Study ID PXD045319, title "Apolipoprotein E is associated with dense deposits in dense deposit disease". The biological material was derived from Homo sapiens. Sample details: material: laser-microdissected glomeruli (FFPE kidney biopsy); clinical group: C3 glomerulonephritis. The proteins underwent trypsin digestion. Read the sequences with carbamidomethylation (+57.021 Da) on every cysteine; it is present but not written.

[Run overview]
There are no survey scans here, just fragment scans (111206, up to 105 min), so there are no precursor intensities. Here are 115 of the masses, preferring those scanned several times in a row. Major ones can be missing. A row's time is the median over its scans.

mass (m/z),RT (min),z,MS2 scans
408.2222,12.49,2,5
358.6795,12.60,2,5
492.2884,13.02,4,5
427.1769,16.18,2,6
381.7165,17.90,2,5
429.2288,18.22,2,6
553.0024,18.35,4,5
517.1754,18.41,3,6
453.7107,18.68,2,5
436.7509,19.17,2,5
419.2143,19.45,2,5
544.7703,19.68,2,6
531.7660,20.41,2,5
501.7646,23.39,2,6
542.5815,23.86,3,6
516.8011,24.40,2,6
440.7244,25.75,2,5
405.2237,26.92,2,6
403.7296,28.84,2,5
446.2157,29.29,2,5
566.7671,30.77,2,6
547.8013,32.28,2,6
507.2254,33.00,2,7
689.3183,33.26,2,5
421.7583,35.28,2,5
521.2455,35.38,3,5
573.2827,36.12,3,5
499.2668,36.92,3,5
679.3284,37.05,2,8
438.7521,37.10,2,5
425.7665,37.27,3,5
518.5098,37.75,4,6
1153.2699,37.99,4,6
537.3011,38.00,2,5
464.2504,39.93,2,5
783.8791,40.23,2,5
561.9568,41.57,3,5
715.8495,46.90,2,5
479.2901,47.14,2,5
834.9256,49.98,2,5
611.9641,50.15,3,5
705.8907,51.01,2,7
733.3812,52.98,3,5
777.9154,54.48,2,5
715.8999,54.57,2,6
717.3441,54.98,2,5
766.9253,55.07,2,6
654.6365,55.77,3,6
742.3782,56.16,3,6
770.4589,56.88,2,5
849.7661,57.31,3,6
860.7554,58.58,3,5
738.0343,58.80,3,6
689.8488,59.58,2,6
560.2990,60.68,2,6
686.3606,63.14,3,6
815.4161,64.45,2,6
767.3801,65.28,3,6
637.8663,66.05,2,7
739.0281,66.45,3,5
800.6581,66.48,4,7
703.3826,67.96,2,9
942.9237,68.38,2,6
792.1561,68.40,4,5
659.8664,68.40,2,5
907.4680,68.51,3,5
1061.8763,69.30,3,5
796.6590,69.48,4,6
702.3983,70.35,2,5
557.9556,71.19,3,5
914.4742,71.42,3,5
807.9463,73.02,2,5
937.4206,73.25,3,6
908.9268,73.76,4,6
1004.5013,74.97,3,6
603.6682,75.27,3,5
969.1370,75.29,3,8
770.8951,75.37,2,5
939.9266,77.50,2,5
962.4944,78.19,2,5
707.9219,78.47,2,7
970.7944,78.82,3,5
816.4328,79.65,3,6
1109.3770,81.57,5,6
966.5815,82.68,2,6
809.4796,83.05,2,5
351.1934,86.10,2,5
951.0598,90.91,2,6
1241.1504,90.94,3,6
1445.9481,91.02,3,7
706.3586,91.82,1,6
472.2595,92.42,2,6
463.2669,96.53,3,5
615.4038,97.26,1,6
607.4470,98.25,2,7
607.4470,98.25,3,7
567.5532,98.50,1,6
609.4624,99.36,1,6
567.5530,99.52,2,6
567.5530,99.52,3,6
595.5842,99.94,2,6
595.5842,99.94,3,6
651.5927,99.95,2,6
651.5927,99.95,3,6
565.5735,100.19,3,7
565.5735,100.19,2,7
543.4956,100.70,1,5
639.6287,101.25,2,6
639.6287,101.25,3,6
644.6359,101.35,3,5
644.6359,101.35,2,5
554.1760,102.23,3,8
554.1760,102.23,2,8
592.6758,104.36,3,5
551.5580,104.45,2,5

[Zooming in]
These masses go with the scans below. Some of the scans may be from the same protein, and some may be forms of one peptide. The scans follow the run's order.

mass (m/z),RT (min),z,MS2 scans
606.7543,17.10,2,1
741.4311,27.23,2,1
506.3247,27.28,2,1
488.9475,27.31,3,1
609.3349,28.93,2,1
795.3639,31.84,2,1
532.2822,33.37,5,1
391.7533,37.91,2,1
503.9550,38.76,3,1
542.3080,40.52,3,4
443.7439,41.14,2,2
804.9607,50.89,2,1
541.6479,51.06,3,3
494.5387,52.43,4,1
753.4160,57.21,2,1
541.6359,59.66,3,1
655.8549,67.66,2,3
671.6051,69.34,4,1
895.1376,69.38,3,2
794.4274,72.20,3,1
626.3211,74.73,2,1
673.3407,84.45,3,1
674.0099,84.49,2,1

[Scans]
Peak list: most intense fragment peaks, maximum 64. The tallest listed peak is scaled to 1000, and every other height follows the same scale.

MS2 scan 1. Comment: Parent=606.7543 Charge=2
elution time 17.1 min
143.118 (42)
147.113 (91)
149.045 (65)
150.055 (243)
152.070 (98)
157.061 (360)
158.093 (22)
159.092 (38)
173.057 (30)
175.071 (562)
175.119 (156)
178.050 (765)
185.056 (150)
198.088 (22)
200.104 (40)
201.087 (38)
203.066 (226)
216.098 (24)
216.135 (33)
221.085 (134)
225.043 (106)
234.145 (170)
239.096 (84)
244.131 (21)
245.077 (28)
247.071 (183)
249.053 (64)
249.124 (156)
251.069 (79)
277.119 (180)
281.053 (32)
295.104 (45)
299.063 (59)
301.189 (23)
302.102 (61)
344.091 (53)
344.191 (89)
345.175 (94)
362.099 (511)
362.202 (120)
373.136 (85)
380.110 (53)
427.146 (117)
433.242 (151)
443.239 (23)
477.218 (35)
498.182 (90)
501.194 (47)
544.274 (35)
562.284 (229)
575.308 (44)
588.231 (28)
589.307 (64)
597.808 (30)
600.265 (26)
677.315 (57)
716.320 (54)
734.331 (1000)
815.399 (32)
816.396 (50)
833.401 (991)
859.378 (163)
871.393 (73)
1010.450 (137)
Proposed sequence: none found

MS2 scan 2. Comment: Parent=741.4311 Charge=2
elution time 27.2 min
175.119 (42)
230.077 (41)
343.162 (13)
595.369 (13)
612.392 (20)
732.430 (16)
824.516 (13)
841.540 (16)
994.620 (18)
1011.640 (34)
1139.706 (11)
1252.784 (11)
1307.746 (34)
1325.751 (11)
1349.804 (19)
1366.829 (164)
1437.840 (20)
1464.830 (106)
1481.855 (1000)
Proposed sequence: DNIQGITKPAIRR
Reliability: 99%
From: Histone H4 (H4C1, P62805)
Marked peaks: 175.12 y1 | 612.39 y5 | 841.54 y7 | 1011.64 y9 | 1139.71 y10 | 1252.78 y11 | 1366.83 y12 | 230.08 b2 | 343.16 b3 | 1307.75 b12 | 595.37 y5-NH3 | 824.52 y7-NH3 | 994.62 y9-NH3 | 1349.80 y12-NH3 | 732.43 precursor-H2O(2+) | 1481.86 precursor

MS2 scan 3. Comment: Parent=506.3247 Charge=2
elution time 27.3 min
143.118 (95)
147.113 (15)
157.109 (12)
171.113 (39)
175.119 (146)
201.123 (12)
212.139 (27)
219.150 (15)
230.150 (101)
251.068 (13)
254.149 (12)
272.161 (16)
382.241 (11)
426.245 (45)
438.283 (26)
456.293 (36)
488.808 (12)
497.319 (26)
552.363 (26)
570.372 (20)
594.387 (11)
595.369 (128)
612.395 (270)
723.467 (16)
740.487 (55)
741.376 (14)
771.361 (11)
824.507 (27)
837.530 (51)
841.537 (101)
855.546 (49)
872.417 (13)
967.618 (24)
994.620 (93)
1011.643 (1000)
Against scan 2, the neutral mass is about 470.21 Da lighter. The peaks in common include scan 2's y1, y5 and y7. Moved by the same mass: scan 2's b12 to 837.53 (b8 here).
Proposed sequence: GITKPAIRR
Reliability: 99%
From: Histone H4 (H4C1, P62805)
Marked peaks: 175.12 y1 | 612.40 y5 | 740.49 y6 | 841.54 y7 | 171.11 b2 | 272.16 b3 | 837.53 b8 | 157.11 y1-H2O | 595.37 y5-NH3 | 723.47 y6-NH3 | 824.51 y7-NH3 | 254.15 b3-H2O | 382.24 b4-H2O | 143.12 a2 | 497.32 precursor-H2O(2+) | 1011.64 precursor | 438.28 int PAIR

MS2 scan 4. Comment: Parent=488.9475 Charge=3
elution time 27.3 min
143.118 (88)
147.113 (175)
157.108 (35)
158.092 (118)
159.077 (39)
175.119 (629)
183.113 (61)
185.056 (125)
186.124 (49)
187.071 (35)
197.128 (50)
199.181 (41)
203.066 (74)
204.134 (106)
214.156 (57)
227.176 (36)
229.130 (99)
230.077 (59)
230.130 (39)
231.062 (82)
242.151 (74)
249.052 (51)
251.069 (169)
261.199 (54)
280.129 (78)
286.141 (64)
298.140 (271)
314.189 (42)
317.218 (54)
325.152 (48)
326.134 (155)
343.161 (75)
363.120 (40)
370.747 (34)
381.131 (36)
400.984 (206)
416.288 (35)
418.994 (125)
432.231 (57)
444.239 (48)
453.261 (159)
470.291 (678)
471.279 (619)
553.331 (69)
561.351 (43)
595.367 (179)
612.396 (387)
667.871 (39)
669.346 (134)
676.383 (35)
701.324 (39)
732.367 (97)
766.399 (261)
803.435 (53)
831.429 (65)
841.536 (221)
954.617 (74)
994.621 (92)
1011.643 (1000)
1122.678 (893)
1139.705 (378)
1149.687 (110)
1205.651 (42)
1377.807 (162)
Relative to scan 2, this peptide measures about 17.03 Da lighter. Shared peaks include that scan's b2, b3, y1, y5, y7 and y9. Shifted by that mass: that scan's y10 to 1122.68.
Proposed sequence: DNIQ(-17.03)GITKPAIRR
Reliability: 55%
Competing matches: DN(-17.03)IQGITKPAIRR (10%)
The fragments leave the site open.
From: Histone H4 (H4C1, P62805), if the peptide is right
Marked peaks under the best match: 175.12 y1 | 612.40 y5 | 370.75 y6(2+) | 841.54 y7 | 954.62 y8 | 1011.64 y9 | 1122.68 y10 | 230.08 b2 | 343.16 b3 | 157.11 y1-H2O | 158.09 y1-NH3 | 314.19 y2-NH3 | 595.37 y5-NH3 | 994.62 y9-NH3 | 553.33 y10-NH3(2+) | 325.15 b3-H2O | 326.13 b3-NH3

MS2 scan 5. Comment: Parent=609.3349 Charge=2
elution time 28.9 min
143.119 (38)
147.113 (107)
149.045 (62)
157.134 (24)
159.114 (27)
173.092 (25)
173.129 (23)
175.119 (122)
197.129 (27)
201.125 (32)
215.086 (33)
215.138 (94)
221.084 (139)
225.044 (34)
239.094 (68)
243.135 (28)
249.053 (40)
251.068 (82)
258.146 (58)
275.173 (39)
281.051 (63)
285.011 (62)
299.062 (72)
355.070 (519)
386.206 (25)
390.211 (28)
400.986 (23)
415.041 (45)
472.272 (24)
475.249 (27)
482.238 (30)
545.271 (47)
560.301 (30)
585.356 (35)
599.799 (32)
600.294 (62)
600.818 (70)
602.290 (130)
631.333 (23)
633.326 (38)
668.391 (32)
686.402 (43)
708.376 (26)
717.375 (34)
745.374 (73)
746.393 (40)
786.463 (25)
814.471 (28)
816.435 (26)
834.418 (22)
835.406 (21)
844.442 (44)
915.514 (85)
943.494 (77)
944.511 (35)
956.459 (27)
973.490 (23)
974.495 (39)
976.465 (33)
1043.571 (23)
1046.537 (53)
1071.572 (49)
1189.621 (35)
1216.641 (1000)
Proposed sequence: RFPALTQEQK
Reliability: 99%
From: Fructose-bisphosphate aldolase B (ALDOB, P05062)
Marked peaks: 147.11 y1 | 275.17 y2 | 633.33 y5 | 746.39 y6 | 472.27 b4 | 585.36 b5 | 686.40 b6 | 814.47 b7 | 943.49 b8 | 1071.57 b9 | 258.15 y2-NH3 | 386.21 y3-H2O | 1043.57 y9-H2O | 668.39 b6-H2O | 786.46 a7 | 915.51 a8 | 600.82 precursor-NH3(2+)

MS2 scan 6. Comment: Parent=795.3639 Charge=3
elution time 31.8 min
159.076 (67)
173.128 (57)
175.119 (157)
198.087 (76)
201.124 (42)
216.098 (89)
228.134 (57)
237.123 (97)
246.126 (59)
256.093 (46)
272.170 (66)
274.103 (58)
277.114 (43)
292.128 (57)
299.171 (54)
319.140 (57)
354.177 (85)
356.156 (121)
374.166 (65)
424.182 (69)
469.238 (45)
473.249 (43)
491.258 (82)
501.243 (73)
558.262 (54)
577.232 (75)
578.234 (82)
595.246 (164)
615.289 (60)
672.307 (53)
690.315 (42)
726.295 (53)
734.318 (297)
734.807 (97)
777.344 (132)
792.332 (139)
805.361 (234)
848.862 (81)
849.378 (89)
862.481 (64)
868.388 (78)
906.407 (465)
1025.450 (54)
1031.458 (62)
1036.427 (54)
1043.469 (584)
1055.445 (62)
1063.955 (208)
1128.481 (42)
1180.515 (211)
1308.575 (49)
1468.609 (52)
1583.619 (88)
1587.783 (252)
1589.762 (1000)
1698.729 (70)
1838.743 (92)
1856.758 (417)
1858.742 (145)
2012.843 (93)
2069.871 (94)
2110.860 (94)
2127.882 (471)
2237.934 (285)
Proposed sequence: unidentified

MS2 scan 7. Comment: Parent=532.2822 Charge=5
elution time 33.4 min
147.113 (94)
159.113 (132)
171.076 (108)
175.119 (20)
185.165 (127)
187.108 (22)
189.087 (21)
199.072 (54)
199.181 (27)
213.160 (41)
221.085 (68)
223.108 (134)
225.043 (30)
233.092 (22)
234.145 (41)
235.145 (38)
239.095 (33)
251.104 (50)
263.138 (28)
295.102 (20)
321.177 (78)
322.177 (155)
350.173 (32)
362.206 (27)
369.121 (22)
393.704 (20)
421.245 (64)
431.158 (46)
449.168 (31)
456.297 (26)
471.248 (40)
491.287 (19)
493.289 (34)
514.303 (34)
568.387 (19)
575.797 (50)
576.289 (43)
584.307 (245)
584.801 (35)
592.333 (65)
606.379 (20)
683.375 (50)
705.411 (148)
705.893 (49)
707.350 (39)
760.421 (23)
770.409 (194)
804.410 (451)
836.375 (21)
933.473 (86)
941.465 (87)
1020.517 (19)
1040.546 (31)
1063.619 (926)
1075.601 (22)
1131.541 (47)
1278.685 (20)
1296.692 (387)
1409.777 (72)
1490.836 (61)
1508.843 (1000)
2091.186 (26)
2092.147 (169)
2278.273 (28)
Proposed sequence: ESYSIYIYKVLKQVHPDTGISSK with an M+2 precursor
Reliability: 85%
From: Histone H2B type 1-A (H2BC1, Q96A08)
Marked peaks: 147.11 y1 | 234.15 y2 | 321.18 y3 | 491.29 y5 | 592.33 y6 | 804.41 y8 | 941.47 y9 | 1040.55 y10 | 584.80 y11(2+) | 1296.69 y12 | 1409.78 y13 | 1508.84 y14 | 393.70 y8-H2O(2+) | 575.80 y11-H2O(2+) | 576.29 y11-NH3(2+) | 1278.69 y12-H2O | 1490.84 y14-H2O | 199.07 b2-H2O | 449.17 b4-H2O | 189.09 a2 | 185.17 int VL-CO | 213.16 int VL | 223.11 int SY-CO | 233.09 int SY-H2O | 251.10 int SY | 493.29 int KQVH

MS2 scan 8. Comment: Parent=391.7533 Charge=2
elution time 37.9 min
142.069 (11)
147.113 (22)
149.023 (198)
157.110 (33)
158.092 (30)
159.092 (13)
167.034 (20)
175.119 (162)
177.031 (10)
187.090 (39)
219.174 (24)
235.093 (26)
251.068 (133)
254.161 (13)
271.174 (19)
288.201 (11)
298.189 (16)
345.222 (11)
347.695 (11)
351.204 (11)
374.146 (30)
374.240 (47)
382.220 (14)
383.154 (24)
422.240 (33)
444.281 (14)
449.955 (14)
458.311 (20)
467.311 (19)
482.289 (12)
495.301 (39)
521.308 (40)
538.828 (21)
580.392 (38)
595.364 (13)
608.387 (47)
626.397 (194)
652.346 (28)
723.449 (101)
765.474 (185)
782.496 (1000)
Proposed sequence: RPALGIR
Reliability: 99%
From: Small G protein signaling modulator 2 (SGSM2, O43147)
Marked peaks: 175.12 y1 | 288.20 y2 | 345.22 y3 | 458.31 y4 | 626.40 y6 | 254.16 b2 | 495.30 b5 | 608.39 b6 | 157.11 y1-H2O | 158.09 y1-NH3 | 271.17 y2-NH3 | 467.31 a5 | 580.39 a6 | 782.50 precursor
Further peaks fit a co-eluting peptide: MMVAGFK, charge 2, m/z 392.20; its peaks: 147.11 y1 | 351.20 y3 | 422.24 y4 | 521.31 y5 | 652.35 y6

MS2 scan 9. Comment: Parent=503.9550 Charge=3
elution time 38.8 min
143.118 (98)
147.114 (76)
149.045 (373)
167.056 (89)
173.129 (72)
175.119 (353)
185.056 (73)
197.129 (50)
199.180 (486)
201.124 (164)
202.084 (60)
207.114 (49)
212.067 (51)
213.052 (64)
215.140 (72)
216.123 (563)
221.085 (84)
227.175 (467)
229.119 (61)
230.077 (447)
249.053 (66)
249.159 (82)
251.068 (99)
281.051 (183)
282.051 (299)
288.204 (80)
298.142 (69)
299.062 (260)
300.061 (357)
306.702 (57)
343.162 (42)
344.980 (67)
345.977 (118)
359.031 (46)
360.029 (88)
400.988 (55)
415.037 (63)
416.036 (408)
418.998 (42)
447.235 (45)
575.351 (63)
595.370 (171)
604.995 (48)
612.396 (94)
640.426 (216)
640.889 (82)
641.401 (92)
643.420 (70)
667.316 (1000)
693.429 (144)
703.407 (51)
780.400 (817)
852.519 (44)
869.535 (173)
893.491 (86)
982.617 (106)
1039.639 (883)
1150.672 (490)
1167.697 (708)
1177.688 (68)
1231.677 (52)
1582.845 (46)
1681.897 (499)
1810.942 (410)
Against scan 2, this peptide measures about 28.00 Da heavier. The peaks in common include that scan's b2, b3, y1 and y5. Shifted by that mass: scan 2's y7 to 869.54, y9 to 1039.64, y10 to 1167.70.
Proposed sequence: DNIQGITK(+27.99)PAIRR
Reliability: 85%
From: Histone H4 (H4C1, P62805)
Marked peaks: 175.12 y1 | 612.40 y5 | 306.70 y5(2+) | 869.54 y7 | 982.62 y8 | 1039.64 y9 | 1167.70 y10 | 640.89 y11(2+) | 230.08 b2 | 343.16 b3 | 595.37 y5-NH3 | 1150.67 y10-NH3 | 575.35 y10-H2O(2+) | 212.07 b2-H2O | 213.05 b2-NH3 | 202.08 a2

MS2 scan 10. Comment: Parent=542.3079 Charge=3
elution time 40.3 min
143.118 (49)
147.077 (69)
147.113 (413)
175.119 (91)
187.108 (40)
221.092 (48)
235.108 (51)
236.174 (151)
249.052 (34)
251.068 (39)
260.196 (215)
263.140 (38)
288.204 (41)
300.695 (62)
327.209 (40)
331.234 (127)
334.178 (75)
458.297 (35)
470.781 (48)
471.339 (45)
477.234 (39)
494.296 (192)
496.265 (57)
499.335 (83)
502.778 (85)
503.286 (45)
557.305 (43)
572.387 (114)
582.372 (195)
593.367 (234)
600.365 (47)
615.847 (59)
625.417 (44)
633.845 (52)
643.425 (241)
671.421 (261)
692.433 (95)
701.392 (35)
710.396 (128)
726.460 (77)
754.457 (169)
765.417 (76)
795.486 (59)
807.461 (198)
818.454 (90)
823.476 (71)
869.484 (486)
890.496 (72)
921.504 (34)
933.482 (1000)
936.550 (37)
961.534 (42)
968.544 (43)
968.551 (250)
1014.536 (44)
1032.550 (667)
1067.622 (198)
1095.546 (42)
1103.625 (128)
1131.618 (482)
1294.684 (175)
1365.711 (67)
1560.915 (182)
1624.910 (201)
Proposed sequence: RK(+14.02)TVTAM(+15.99)DVVYALK
Reliability: 75%
Competing matches: R(+14.02)KTVTAM(+15.99)DVVYALK (10%)
The fragments leave the site open.
From: Histone H4 (H4C1, P62805)
Marked peaks under the best match: 147.11 y1 | 260.20 y2 | 331.23 y3 | 494.30 y4 | 593.37 y5 | 692.43 y6 | 807.46 y7 | 499.34 b4 | 300.70 b5(2+) | 671.42 b6 | 818.45 b7 | 933.48 b8 | 1032.55 b9 | 1131.62 b10 | 1294.68 b11 | 1365.71 b12 | 890.50 y8-CH4SO | 961.53 y9-CH4SO | 582.37 b5-H2O | 327.21 b6-H2O(2+) | 754.46 b7-CH4SO | 869.48 b8-CH4SO | 968.55 b9-CH4SO | 1014.54 b9-H2O | 1067.62 b10-CH4SO | 557.31 b10-H2O(2+) | 471.34 a4 | 643.43 a6 | 1103.63 a10 | 1624.91 precursor | 235.11 int YA | 263.14 int VY | 334.18 int VYA | 477.23 int DVVY

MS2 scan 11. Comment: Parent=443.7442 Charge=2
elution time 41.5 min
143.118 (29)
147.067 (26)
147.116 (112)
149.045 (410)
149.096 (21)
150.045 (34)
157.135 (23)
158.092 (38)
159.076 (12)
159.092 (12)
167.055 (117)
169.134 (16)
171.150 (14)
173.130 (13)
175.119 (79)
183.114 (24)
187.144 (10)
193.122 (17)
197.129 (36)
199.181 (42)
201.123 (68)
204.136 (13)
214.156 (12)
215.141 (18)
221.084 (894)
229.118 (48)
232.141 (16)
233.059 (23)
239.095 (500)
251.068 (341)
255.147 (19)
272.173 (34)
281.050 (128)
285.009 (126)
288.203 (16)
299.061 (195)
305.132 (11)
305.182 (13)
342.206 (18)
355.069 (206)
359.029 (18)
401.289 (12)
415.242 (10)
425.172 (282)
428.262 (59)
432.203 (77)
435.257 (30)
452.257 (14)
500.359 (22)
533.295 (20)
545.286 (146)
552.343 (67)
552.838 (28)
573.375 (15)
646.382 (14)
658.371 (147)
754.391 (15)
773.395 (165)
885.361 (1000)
Proposed sequence: LDIICPR
Reliability: 90%
From: Ephrin-B1 (EFNB1, P98172) (or a close relative)
Marked peaks: 175.12 y1 | 272.17 y2 | 432.20 y3 | 545.29 y4 | 658.37 y5 | 773.40 y6 | 229.12 b2 | 342.21 b3 | 158.09 y1-NH3 | 255.15 y2-NH3 | 201.12 a2

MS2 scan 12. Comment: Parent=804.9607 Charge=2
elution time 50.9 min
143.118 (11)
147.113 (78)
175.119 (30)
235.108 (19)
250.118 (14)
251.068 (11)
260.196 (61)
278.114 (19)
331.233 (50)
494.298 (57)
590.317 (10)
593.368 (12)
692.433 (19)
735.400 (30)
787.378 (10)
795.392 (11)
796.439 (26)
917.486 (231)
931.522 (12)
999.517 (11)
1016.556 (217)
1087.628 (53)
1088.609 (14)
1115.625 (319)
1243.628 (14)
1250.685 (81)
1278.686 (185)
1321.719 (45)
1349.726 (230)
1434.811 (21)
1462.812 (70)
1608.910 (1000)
Proposed sequence: RK(+14.02)TVTAMDVVYALK
Reliability: 30%
From: Histone H4 (H4C1, P62805), if the peptide is right
Marked peaks: 147.11 y1 | 260.20 y2 | 331.23 y3 | 494.30 y4 | 593.37 y5 | 692.43 y6 | 917.49 b8 | 1016.56 b9 | 1115.63 b10 | 1278.69 b11 | 1349.73 b12 | 1462.81 b13 | 1434.81 y13-H2O | 1087.63 a10 | 1250.69 a11 | 796.44 precursor-NH3(2+) | 1608.91 precursor | 235.11 int YA

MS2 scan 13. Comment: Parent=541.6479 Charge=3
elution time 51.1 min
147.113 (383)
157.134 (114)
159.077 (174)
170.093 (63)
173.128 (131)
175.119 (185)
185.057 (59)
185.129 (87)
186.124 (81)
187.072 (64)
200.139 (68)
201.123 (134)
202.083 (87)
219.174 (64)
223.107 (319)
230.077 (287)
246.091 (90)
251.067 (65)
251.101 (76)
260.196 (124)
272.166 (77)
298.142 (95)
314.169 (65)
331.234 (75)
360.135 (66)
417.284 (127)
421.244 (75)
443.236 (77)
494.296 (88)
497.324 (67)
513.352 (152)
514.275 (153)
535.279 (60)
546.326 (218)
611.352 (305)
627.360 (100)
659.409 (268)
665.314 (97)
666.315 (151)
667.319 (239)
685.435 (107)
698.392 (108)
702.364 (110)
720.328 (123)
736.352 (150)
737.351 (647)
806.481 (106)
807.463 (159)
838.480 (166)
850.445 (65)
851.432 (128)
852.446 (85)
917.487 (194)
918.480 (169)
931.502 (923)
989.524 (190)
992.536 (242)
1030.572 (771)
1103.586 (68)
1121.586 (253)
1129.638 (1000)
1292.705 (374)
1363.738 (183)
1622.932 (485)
Proposed sequence: R(+14.02)K(+14.02)TVTAMDVVYALK
Reliability: 85%
From: Histone H4 (H4C1, P62805)
Marked peaks: 147.11 y1 | 260.20 y2 | 331.23 y3 | 494.30 y4 | 807.46 y7 | 513.35 b4 | 685.44 b6 | 931.50 b8 | 1030.57 b9 | 1129.64 b10 | 1292.71 b11 | 1363.74 b12 | 1622.93 precursor | 314.17 int DVV

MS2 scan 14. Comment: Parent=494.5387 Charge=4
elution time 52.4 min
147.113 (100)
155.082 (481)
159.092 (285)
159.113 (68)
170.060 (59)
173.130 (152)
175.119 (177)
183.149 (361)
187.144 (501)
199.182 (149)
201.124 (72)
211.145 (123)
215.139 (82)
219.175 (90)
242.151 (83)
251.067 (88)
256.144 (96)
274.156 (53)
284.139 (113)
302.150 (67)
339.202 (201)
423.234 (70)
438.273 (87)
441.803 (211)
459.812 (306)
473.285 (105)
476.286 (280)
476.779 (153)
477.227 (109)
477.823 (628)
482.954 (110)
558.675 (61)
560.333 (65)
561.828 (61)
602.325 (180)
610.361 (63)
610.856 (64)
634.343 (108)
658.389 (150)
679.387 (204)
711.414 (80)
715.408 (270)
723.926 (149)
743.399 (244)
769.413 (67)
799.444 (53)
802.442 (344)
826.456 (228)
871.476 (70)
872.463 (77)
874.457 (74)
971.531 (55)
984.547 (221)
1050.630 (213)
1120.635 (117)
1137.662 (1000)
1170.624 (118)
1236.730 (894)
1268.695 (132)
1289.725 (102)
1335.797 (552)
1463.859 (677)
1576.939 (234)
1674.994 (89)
Proposed sequence: GPFPLQVVSVGGPAR(+14.02)GR(+14.02)PR
Reliability: 60%
From: Constitutive coactivator of PPAR-gamma-like protein 1 (FAM120A, Q9NZB2), if the peptide is right
Marked peaks: 175.12 y1 | 476.29 y9(2+) | 1050.63 y10 | 1137.66 y11 | 1236.73 y12 | 1335.80 y13 | 1463.86 y14 | 1576.94 y15 | 558.68 y16(3+) | 155.08 b2 | 302.15 b3 | 560.33 y11-H2O(2+) | 610.36 y12-NH3(2+) | 723.93 y14-NH3(2+) | 284.14 b3-H2O | 274.16 a3 | 183.15 int PL-CO | 211.15 int PL | 242.15 int LQ | 339.20 int PLQ | 438.27 int PLQV

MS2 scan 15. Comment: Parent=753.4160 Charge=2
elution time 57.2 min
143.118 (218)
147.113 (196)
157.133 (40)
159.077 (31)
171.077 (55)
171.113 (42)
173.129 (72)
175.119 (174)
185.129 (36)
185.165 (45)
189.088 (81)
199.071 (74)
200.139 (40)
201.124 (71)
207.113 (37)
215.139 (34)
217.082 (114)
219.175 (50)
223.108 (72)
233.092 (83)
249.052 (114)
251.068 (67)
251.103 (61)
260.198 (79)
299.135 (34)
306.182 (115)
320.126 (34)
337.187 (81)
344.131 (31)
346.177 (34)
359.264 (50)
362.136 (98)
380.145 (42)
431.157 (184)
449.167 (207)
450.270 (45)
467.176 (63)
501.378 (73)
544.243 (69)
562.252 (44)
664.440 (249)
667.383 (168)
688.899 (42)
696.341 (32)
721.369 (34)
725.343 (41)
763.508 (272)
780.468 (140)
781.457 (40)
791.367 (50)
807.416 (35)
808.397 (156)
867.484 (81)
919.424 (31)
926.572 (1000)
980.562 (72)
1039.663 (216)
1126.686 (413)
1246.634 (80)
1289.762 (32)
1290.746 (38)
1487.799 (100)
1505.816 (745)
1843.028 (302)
Proposed sequence: ESYSIYIYKVLK
Reliability: 99%
From: Histone H2B type 1-A (H2BC1, Q96A08)
Marked peaks: 147.11 y1 | 260.20 y2 | 359.26 y3 | 763.51 y6 | 926.57 y7 | 1039.66 y8 | 1126.69 y9 | 1289.76 y10 | 688.90 y11(2+) | 217.08 b2 | 380.15 b3 | 467.18 b4 | 1246.63 b10 | 199.07 b2-H2O | 362.14 b3-H2O | 449.17 b4-H2O | 562.25 b5-H2O | 189.09 a2 | 1505.82 precursor | 173.13 int SI-CO | 201.12 int SI | 223.11 int SY-CO | 233.09 int SY-H2O | 251.10 int SY

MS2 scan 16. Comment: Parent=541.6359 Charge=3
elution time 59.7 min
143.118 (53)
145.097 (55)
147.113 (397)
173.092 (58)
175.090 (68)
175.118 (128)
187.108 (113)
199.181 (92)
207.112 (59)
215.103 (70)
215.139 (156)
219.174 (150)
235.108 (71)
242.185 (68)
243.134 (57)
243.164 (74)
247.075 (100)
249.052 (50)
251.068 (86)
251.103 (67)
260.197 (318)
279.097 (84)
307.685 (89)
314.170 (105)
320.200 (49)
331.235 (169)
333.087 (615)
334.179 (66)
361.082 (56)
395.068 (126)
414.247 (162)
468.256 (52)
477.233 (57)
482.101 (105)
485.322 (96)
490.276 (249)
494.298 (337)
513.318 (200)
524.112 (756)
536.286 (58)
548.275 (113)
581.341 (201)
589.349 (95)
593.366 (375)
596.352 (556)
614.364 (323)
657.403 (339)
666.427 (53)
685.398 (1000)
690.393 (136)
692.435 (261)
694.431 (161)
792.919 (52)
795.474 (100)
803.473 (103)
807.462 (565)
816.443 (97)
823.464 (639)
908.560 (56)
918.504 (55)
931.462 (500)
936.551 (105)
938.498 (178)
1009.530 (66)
Same precursor as scan 13, but 9 min later. A modification may sit on another residue here, which would move the fragments between the two sites. The peaks in common include that scan's y1, y2, y3, y4 and y7.
Proposed sequence: RK(+27.99)TVTAMDVVYALK
Reliability: 90%
From: Histone H4 (H4C1, P62805)
Marked peaks: 147.11 y1 | 260.20 y2 | 331.24 y3 | 494.30 y4 | 593.37 y5 | 692.44 y6 | 807.46 y7 | 938.50 y8 | 1009.53 y9 | 414.25 b3 | 513.32 b4 | 614.36 b5 | 307.69 b5(2+) | 685.40 b6 | 816.44 b7 | 931.46 b8 | 242.19 y2-H2O | 596.35 b5-H2O | 485.32 a4 | 657.40 a6 | 145.10 int TA-CO | 173.09 int TA | 187.11 int DV-CO | 207.11 int YA-CO | 215.10 int DV | 235.11 int YA | 247.08 int MD | 314.17 int DVV | 334.18 int VYA | 477.23 int DVVY

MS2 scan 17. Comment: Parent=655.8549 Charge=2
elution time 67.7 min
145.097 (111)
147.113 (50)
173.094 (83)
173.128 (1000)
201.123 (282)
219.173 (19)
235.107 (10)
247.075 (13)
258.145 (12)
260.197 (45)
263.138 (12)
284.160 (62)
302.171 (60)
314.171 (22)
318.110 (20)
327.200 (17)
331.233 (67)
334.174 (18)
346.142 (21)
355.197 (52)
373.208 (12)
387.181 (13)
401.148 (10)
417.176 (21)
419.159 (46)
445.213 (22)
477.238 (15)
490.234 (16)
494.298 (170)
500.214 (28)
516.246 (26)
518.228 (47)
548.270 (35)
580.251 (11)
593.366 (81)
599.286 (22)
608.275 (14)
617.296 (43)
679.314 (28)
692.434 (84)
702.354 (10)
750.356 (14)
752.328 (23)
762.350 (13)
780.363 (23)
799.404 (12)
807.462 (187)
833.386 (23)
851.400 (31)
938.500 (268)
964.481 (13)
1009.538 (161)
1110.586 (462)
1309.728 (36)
Against scan 16, this peptide measures about 312.19 Da lighter. Recurring here: scan 16's y2, y3, y4, y5, y6, y7, y8 and y9. Shifted by that mass: that scan's b4 to 201.12 (b2 here), b5 to 302.17 (b3 here), b6 to 373.21 (b4 here).
Proposed sequence: TVTAMDVVYALK
Reliability: 99%
From: Histone H4 (H4C1, P62805)
Marked peaks: 147.11 y1 | 260.20 y2 | 331.23 y3 | 494.30 y4 | 593.37 y5 | 692.43 y6 | 807.46 y7 | 938.50 y8 | 1009.54 y9 | 1110.59 y10 | 201.12 b2 | 302.17 b3 | 373.21 b4 | 284.16 b3-H2O | 355.20 b4-H2O | 799.40 b8-H2O | 173.13 a2 | 145.10 int TA-CO | 173.09 int TA | 235.11 int YA | 247.08 int MD | 263.14 int VY | 314.17 int DVV | 318.11 int AMD | 334.17 int VYA | 346.14 int MDV | 419.16 int TAMD | 445.21 int MDVV | 477.24 int DVVY

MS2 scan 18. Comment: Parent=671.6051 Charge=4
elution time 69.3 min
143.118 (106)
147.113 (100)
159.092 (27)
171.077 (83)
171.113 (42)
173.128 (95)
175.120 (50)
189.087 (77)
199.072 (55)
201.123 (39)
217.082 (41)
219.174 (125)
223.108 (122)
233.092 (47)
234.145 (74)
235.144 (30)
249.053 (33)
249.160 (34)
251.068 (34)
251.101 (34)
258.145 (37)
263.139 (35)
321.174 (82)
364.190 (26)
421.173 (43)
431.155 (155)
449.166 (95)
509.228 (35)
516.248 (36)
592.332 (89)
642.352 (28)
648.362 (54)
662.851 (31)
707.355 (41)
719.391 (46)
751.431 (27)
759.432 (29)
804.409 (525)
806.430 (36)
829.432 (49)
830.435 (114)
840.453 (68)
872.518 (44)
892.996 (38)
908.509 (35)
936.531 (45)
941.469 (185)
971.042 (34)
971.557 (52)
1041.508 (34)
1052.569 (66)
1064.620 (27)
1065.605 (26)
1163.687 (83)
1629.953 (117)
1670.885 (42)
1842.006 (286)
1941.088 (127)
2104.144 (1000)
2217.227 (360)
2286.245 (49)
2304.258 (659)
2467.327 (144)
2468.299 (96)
Relative to scan 15, this peptide measures about 1177.57 Da heavier. Recurring here: scan 15's b2 and y1. Shifted by that mass: that scan's y6 to 1941.09 (y17 here), y7 to 2104.14 (y18 here), y8 to 2217.23 (y19 here), y9 to 2304.26 (y20 here), y10 to 2467.33 (y21 here).
Proposed sequence: ESYSIYIYKVLK(+27.99)QVHPDTGISSK
Reliability: 85%
From: Histone H2B type 1-A (H2BC1, Q96A08)
Marked peaks: 147.11 y1 | 234.15 y2 | 321.17 y3 | 592.33 y6 | 707.36 y7 | 804.41 y8 | 941.47 y9 | 662.85 y12(2+) | 719.39 y13(2+) | 1941.09 y17 | 971.04 y17(2+) | 2104.14 y18 | 1052.57 y18(2+) | 2217.23 y19 | 2304.26 y20 | 2467.33 y21 | 217.08 b2 | 2286.25 y20-H2O | 199.07 b2-H2O | 449.17 b4-H2O | 189.09 a2 | 143.12 int GI-CO | 171.11 int GI | 173.13 int SI-CO | 201.12 int SI | 223.11 int SY-CO | 233.09 int SY-H2O | 251.10 int SY | 258.15 int GIS | 364.19 int YSI

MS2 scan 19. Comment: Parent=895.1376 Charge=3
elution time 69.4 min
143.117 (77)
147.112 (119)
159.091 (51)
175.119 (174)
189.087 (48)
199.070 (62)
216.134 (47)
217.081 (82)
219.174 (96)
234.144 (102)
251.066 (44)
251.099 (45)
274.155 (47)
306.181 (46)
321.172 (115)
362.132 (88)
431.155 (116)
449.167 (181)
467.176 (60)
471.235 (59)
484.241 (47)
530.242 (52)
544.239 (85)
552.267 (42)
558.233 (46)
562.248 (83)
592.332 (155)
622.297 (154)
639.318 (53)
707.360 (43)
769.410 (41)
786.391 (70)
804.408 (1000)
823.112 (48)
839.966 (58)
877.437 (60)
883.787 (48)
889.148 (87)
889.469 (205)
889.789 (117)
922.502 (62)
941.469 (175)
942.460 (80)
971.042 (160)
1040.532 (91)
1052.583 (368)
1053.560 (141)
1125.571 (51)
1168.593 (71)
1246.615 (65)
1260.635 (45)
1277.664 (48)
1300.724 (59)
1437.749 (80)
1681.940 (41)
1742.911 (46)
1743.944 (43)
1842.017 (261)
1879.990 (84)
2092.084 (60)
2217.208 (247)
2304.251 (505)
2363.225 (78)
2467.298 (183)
Same neutral mass as scan 18, at another charge and at about the same time. The peaks in common include scan 18's y7, y8, y9, y17(2+), y18(2+), y19, y20 and y21.
Proposed sequence: ESYSIYIYKVLK(+27.99)QVHPDTGISSK
Reliability: 80%
Competing matches: ESYSIYIYK(+27.99)VLKQVHPDTGISSK (5%)
The fragments leave the site open.
From: Histone H2B type 1-A (H2BC1, Q96A08)
Marked peaks under the best match: 147.11 y1 | 234.14 y2 | 321.17 y3 | 592.33 y6 | 707.36 y7 | 804.41 y8 | 941.47 y9 | 471.24 y9(2+) | 1040.53 y10 | 1168.59 y11 | 1437.75 y13 | 971.04 y17(2+) | 1052.58 y18(2+) | 2217.21 y19 | 2304.25 y20 | 2467.30 y21 | 823.11 y21(3+) | 1277.66 y22(2+) | 217.08 b2 | 467.18 b4 | 1246.62 b10 | 1742.91 b14 | 1879.99 b15 | 2092.08 b17 | 1125.57 b19(2+) | 2363.23 b20 | 216.13 y2-H2O | 786.39 y8-H2O | 199.07 b2-H2O | 362.13 b3-H2O | 449.17 b4-H2O | 562.25 b5-H2O | 1260.64 b22-NH3(2+) | 189.09 a2 | 889.47 precursor-NH3(3+) | 251.10 int SY | 484.24 int PDTGI

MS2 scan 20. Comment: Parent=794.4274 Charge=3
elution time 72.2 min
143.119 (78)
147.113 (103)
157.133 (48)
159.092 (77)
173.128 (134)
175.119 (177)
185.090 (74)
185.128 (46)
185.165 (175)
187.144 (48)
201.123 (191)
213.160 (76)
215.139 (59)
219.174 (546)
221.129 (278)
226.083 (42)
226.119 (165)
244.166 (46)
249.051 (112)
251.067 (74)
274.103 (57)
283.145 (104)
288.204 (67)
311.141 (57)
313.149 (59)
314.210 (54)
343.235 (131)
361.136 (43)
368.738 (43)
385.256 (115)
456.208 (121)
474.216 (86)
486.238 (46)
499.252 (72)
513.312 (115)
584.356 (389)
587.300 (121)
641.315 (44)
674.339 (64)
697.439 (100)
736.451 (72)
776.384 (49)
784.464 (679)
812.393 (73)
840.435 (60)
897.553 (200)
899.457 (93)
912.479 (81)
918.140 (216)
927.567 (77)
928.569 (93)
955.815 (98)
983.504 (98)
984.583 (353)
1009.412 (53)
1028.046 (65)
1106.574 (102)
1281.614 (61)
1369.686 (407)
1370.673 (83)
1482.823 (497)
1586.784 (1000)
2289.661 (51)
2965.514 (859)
Proposed sequence: SADSLLSPQPSSNLSLSLAQPLR
Reliability: 99%
From: Nesprin-1 (SYNE1, Q8NF91)
Marked peaks: 175.12 y1 | 288.20 y2 | 385.26 y3 | 513.31 y4 | 584.36 y5 | 697.44 y6 | 784.46 y7 | 897.55 y8 | 984.58 y9 | 1482.82 y14 | 274.10 b3 | 361.14 b4 | 474.22 b5 | 587.30 b6 | 674.34 b7 | 899.46 b9 | 456.21 b5-H2O | 313.15 int SPQ | 314.21 int SLL | 499.25 int PSSNL

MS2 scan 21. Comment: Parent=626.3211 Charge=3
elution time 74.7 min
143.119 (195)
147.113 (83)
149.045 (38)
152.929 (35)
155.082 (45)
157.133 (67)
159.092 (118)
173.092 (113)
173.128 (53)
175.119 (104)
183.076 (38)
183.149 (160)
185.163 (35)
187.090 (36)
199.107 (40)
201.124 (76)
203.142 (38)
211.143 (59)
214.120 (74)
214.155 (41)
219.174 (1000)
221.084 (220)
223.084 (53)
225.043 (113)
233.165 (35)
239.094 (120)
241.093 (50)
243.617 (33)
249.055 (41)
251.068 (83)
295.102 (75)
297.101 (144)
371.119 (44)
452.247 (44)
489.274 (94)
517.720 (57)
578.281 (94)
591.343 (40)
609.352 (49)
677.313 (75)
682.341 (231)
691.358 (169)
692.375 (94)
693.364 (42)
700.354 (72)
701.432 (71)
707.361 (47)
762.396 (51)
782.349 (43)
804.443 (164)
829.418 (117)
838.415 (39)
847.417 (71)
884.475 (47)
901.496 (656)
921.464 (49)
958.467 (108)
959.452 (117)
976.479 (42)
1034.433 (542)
Proposed sequence: EAVEK(+14.02)EFEPLLNWMK
Reliability: 70%
Competing matches: EAVE(+14.02)KEFEPLLNWMK (10%); EAVEKE(+14.02)FEPLLNWMK (10%)
The fragments leave the site open.
From: Endoplasmin (HSP90B1, P14625)
Marked peaks under the best match: 147.11 y1 | 578.28 y4 | 691.36 y5 | 804.44 y6 | 901.50 y7 | 700.35 b6 | 847.42 b7 | 707.36 b12(2+) | 884.48 y7-NH3 | 183.08 b2-H2O | 682.34 b6-H2O | 829.42 b7-H2O | 173.09 a2 | 159.09 Imm-W

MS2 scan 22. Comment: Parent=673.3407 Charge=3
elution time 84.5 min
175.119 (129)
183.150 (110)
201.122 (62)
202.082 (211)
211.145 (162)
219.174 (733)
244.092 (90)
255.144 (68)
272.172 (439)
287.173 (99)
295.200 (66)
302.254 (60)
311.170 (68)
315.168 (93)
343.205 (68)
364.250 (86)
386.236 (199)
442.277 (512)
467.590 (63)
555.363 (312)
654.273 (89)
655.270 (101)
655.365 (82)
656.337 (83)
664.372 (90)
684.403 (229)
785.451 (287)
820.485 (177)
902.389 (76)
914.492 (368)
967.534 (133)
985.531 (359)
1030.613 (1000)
Proposed sequence: ENLEDAFTIAETELGIPR
Reliability: 99%
From: Nesprin-1 (SYNE1, Q8NF91)
Marked peaks: 175.12 y1 | 272.17 y2 | 442.28 y4 | 555.36 y5 | 684.40 y6 | 785.45 y7 | 914.49 y8 | 985.53 y9 | 244.09 b2 | 255.14 y2-NH3 | 654.27 b6-H2O | 902.39 b8-H2O | 183.15 int IP-CO | 211.15 int IP

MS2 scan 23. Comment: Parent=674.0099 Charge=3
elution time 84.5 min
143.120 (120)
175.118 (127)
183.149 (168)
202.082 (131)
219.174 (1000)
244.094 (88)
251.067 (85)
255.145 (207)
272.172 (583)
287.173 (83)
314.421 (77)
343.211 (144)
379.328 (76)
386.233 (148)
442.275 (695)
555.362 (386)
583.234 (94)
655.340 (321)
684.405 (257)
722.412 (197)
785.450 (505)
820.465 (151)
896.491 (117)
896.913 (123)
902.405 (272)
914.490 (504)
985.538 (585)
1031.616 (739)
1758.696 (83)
Proposed sequence: ENLEDAFTIAETELGIPR with an M+2 precursor
Reliability: 99%
From: Nesprin-1 (SYNE1, Q8NF91)
Marked peaks: 175.12 y1 | 272.17 y2 | 442.28 y4 | 555.36 y5 | 684.41 y6 | 785.45 y7 | 914.49 y8 | 985.54 y9 | 244.09 b2 | 255.15 y2-NH3 | 896.49 y8-H2O | 583.23 b5-H2O | 902.41 b8-H2O

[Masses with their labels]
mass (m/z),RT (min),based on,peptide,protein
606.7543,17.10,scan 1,unassigned,-
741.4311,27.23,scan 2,DNIQGITKPAIRR,H4C1
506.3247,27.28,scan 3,GITKPAIRR,H4C1
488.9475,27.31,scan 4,DNIQ(-17.03)GITKPAIRR (uncertain),"H4C1, if the peptide is right"
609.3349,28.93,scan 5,RFPALTQEQK,ALDOB
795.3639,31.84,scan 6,unassigned,-
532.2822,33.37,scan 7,ESYSIYIYKVLKQVHPDTGISSK with an M+2 precursor,H2BC1
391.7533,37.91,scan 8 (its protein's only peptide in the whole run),RPALGIR,SGSM2 (rests on one peptide)
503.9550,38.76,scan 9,DNIQGITK(+27.99)PAIRR,H4C1
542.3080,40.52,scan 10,RK(+14.02)TVTAM(+15.99)DVVYALK (site uncertain),H4C1
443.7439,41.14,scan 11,LDIICPR,EFNB1 (or a close relative)
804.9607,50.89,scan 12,RK(+14.02)TVTAMDVVYALK (only a guess),"H4C1, if the peptide is right"
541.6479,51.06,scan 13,R(+14.02)K(+14.02)TVTAMDVVYALK,H4C1
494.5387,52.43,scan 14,GPFPLQVVSVGGPAR(+14.02)GR(+14.02)PR (uncertain),"FAM120A, if the peptide is right"
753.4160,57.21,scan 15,ESYSIYIYKVLK,H2BC1
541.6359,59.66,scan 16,RK(+27.99)TVTAMDVVYALK,H4C1
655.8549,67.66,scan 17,TVTAMDVVYALK,H4C1
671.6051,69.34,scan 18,ESYSIYIYKVLK(+27.99)QVHPDTGISSK,H2BC1
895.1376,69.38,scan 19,ESYSIYIYKVLK(+27.99)QVHPDTGISSK (site uncertain),H2BC1
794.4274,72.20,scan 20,SADSLLSPQPSSNLSLSLAQPLR,SYNE1
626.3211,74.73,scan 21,EAVEK(+14.02)EFEPLLNWMK (site uncertain),HSP90B1
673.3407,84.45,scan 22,ENLEDAFTIAETELGIPR,SYNE1
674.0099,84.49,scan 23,ENLEDAFTIAETELGIPR with an M+2 precursor,SYNE1

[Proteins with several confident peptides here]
- Scans 2, 3, 9, 10, 13, 16 and 17: 4 peptides of Histone H4 (H4C1, P62805). These scans cover residues 25-37 and 79-92 of its 103 residues. Scans 4 and 12 may belong here too.
- Scans 7, 15, 18 and 19: 2 peptides of Histone H2B type 1-A (H2BC1, Q96A08). These scans cover residues 37-59 of its 127 residues.
- Scans 20, 22 and 23: 2 peptides of Nesprin-1 (SYNE1, Q8NF91). These scans cover residues 237-254 and 8244-8266 of its 8797 residues.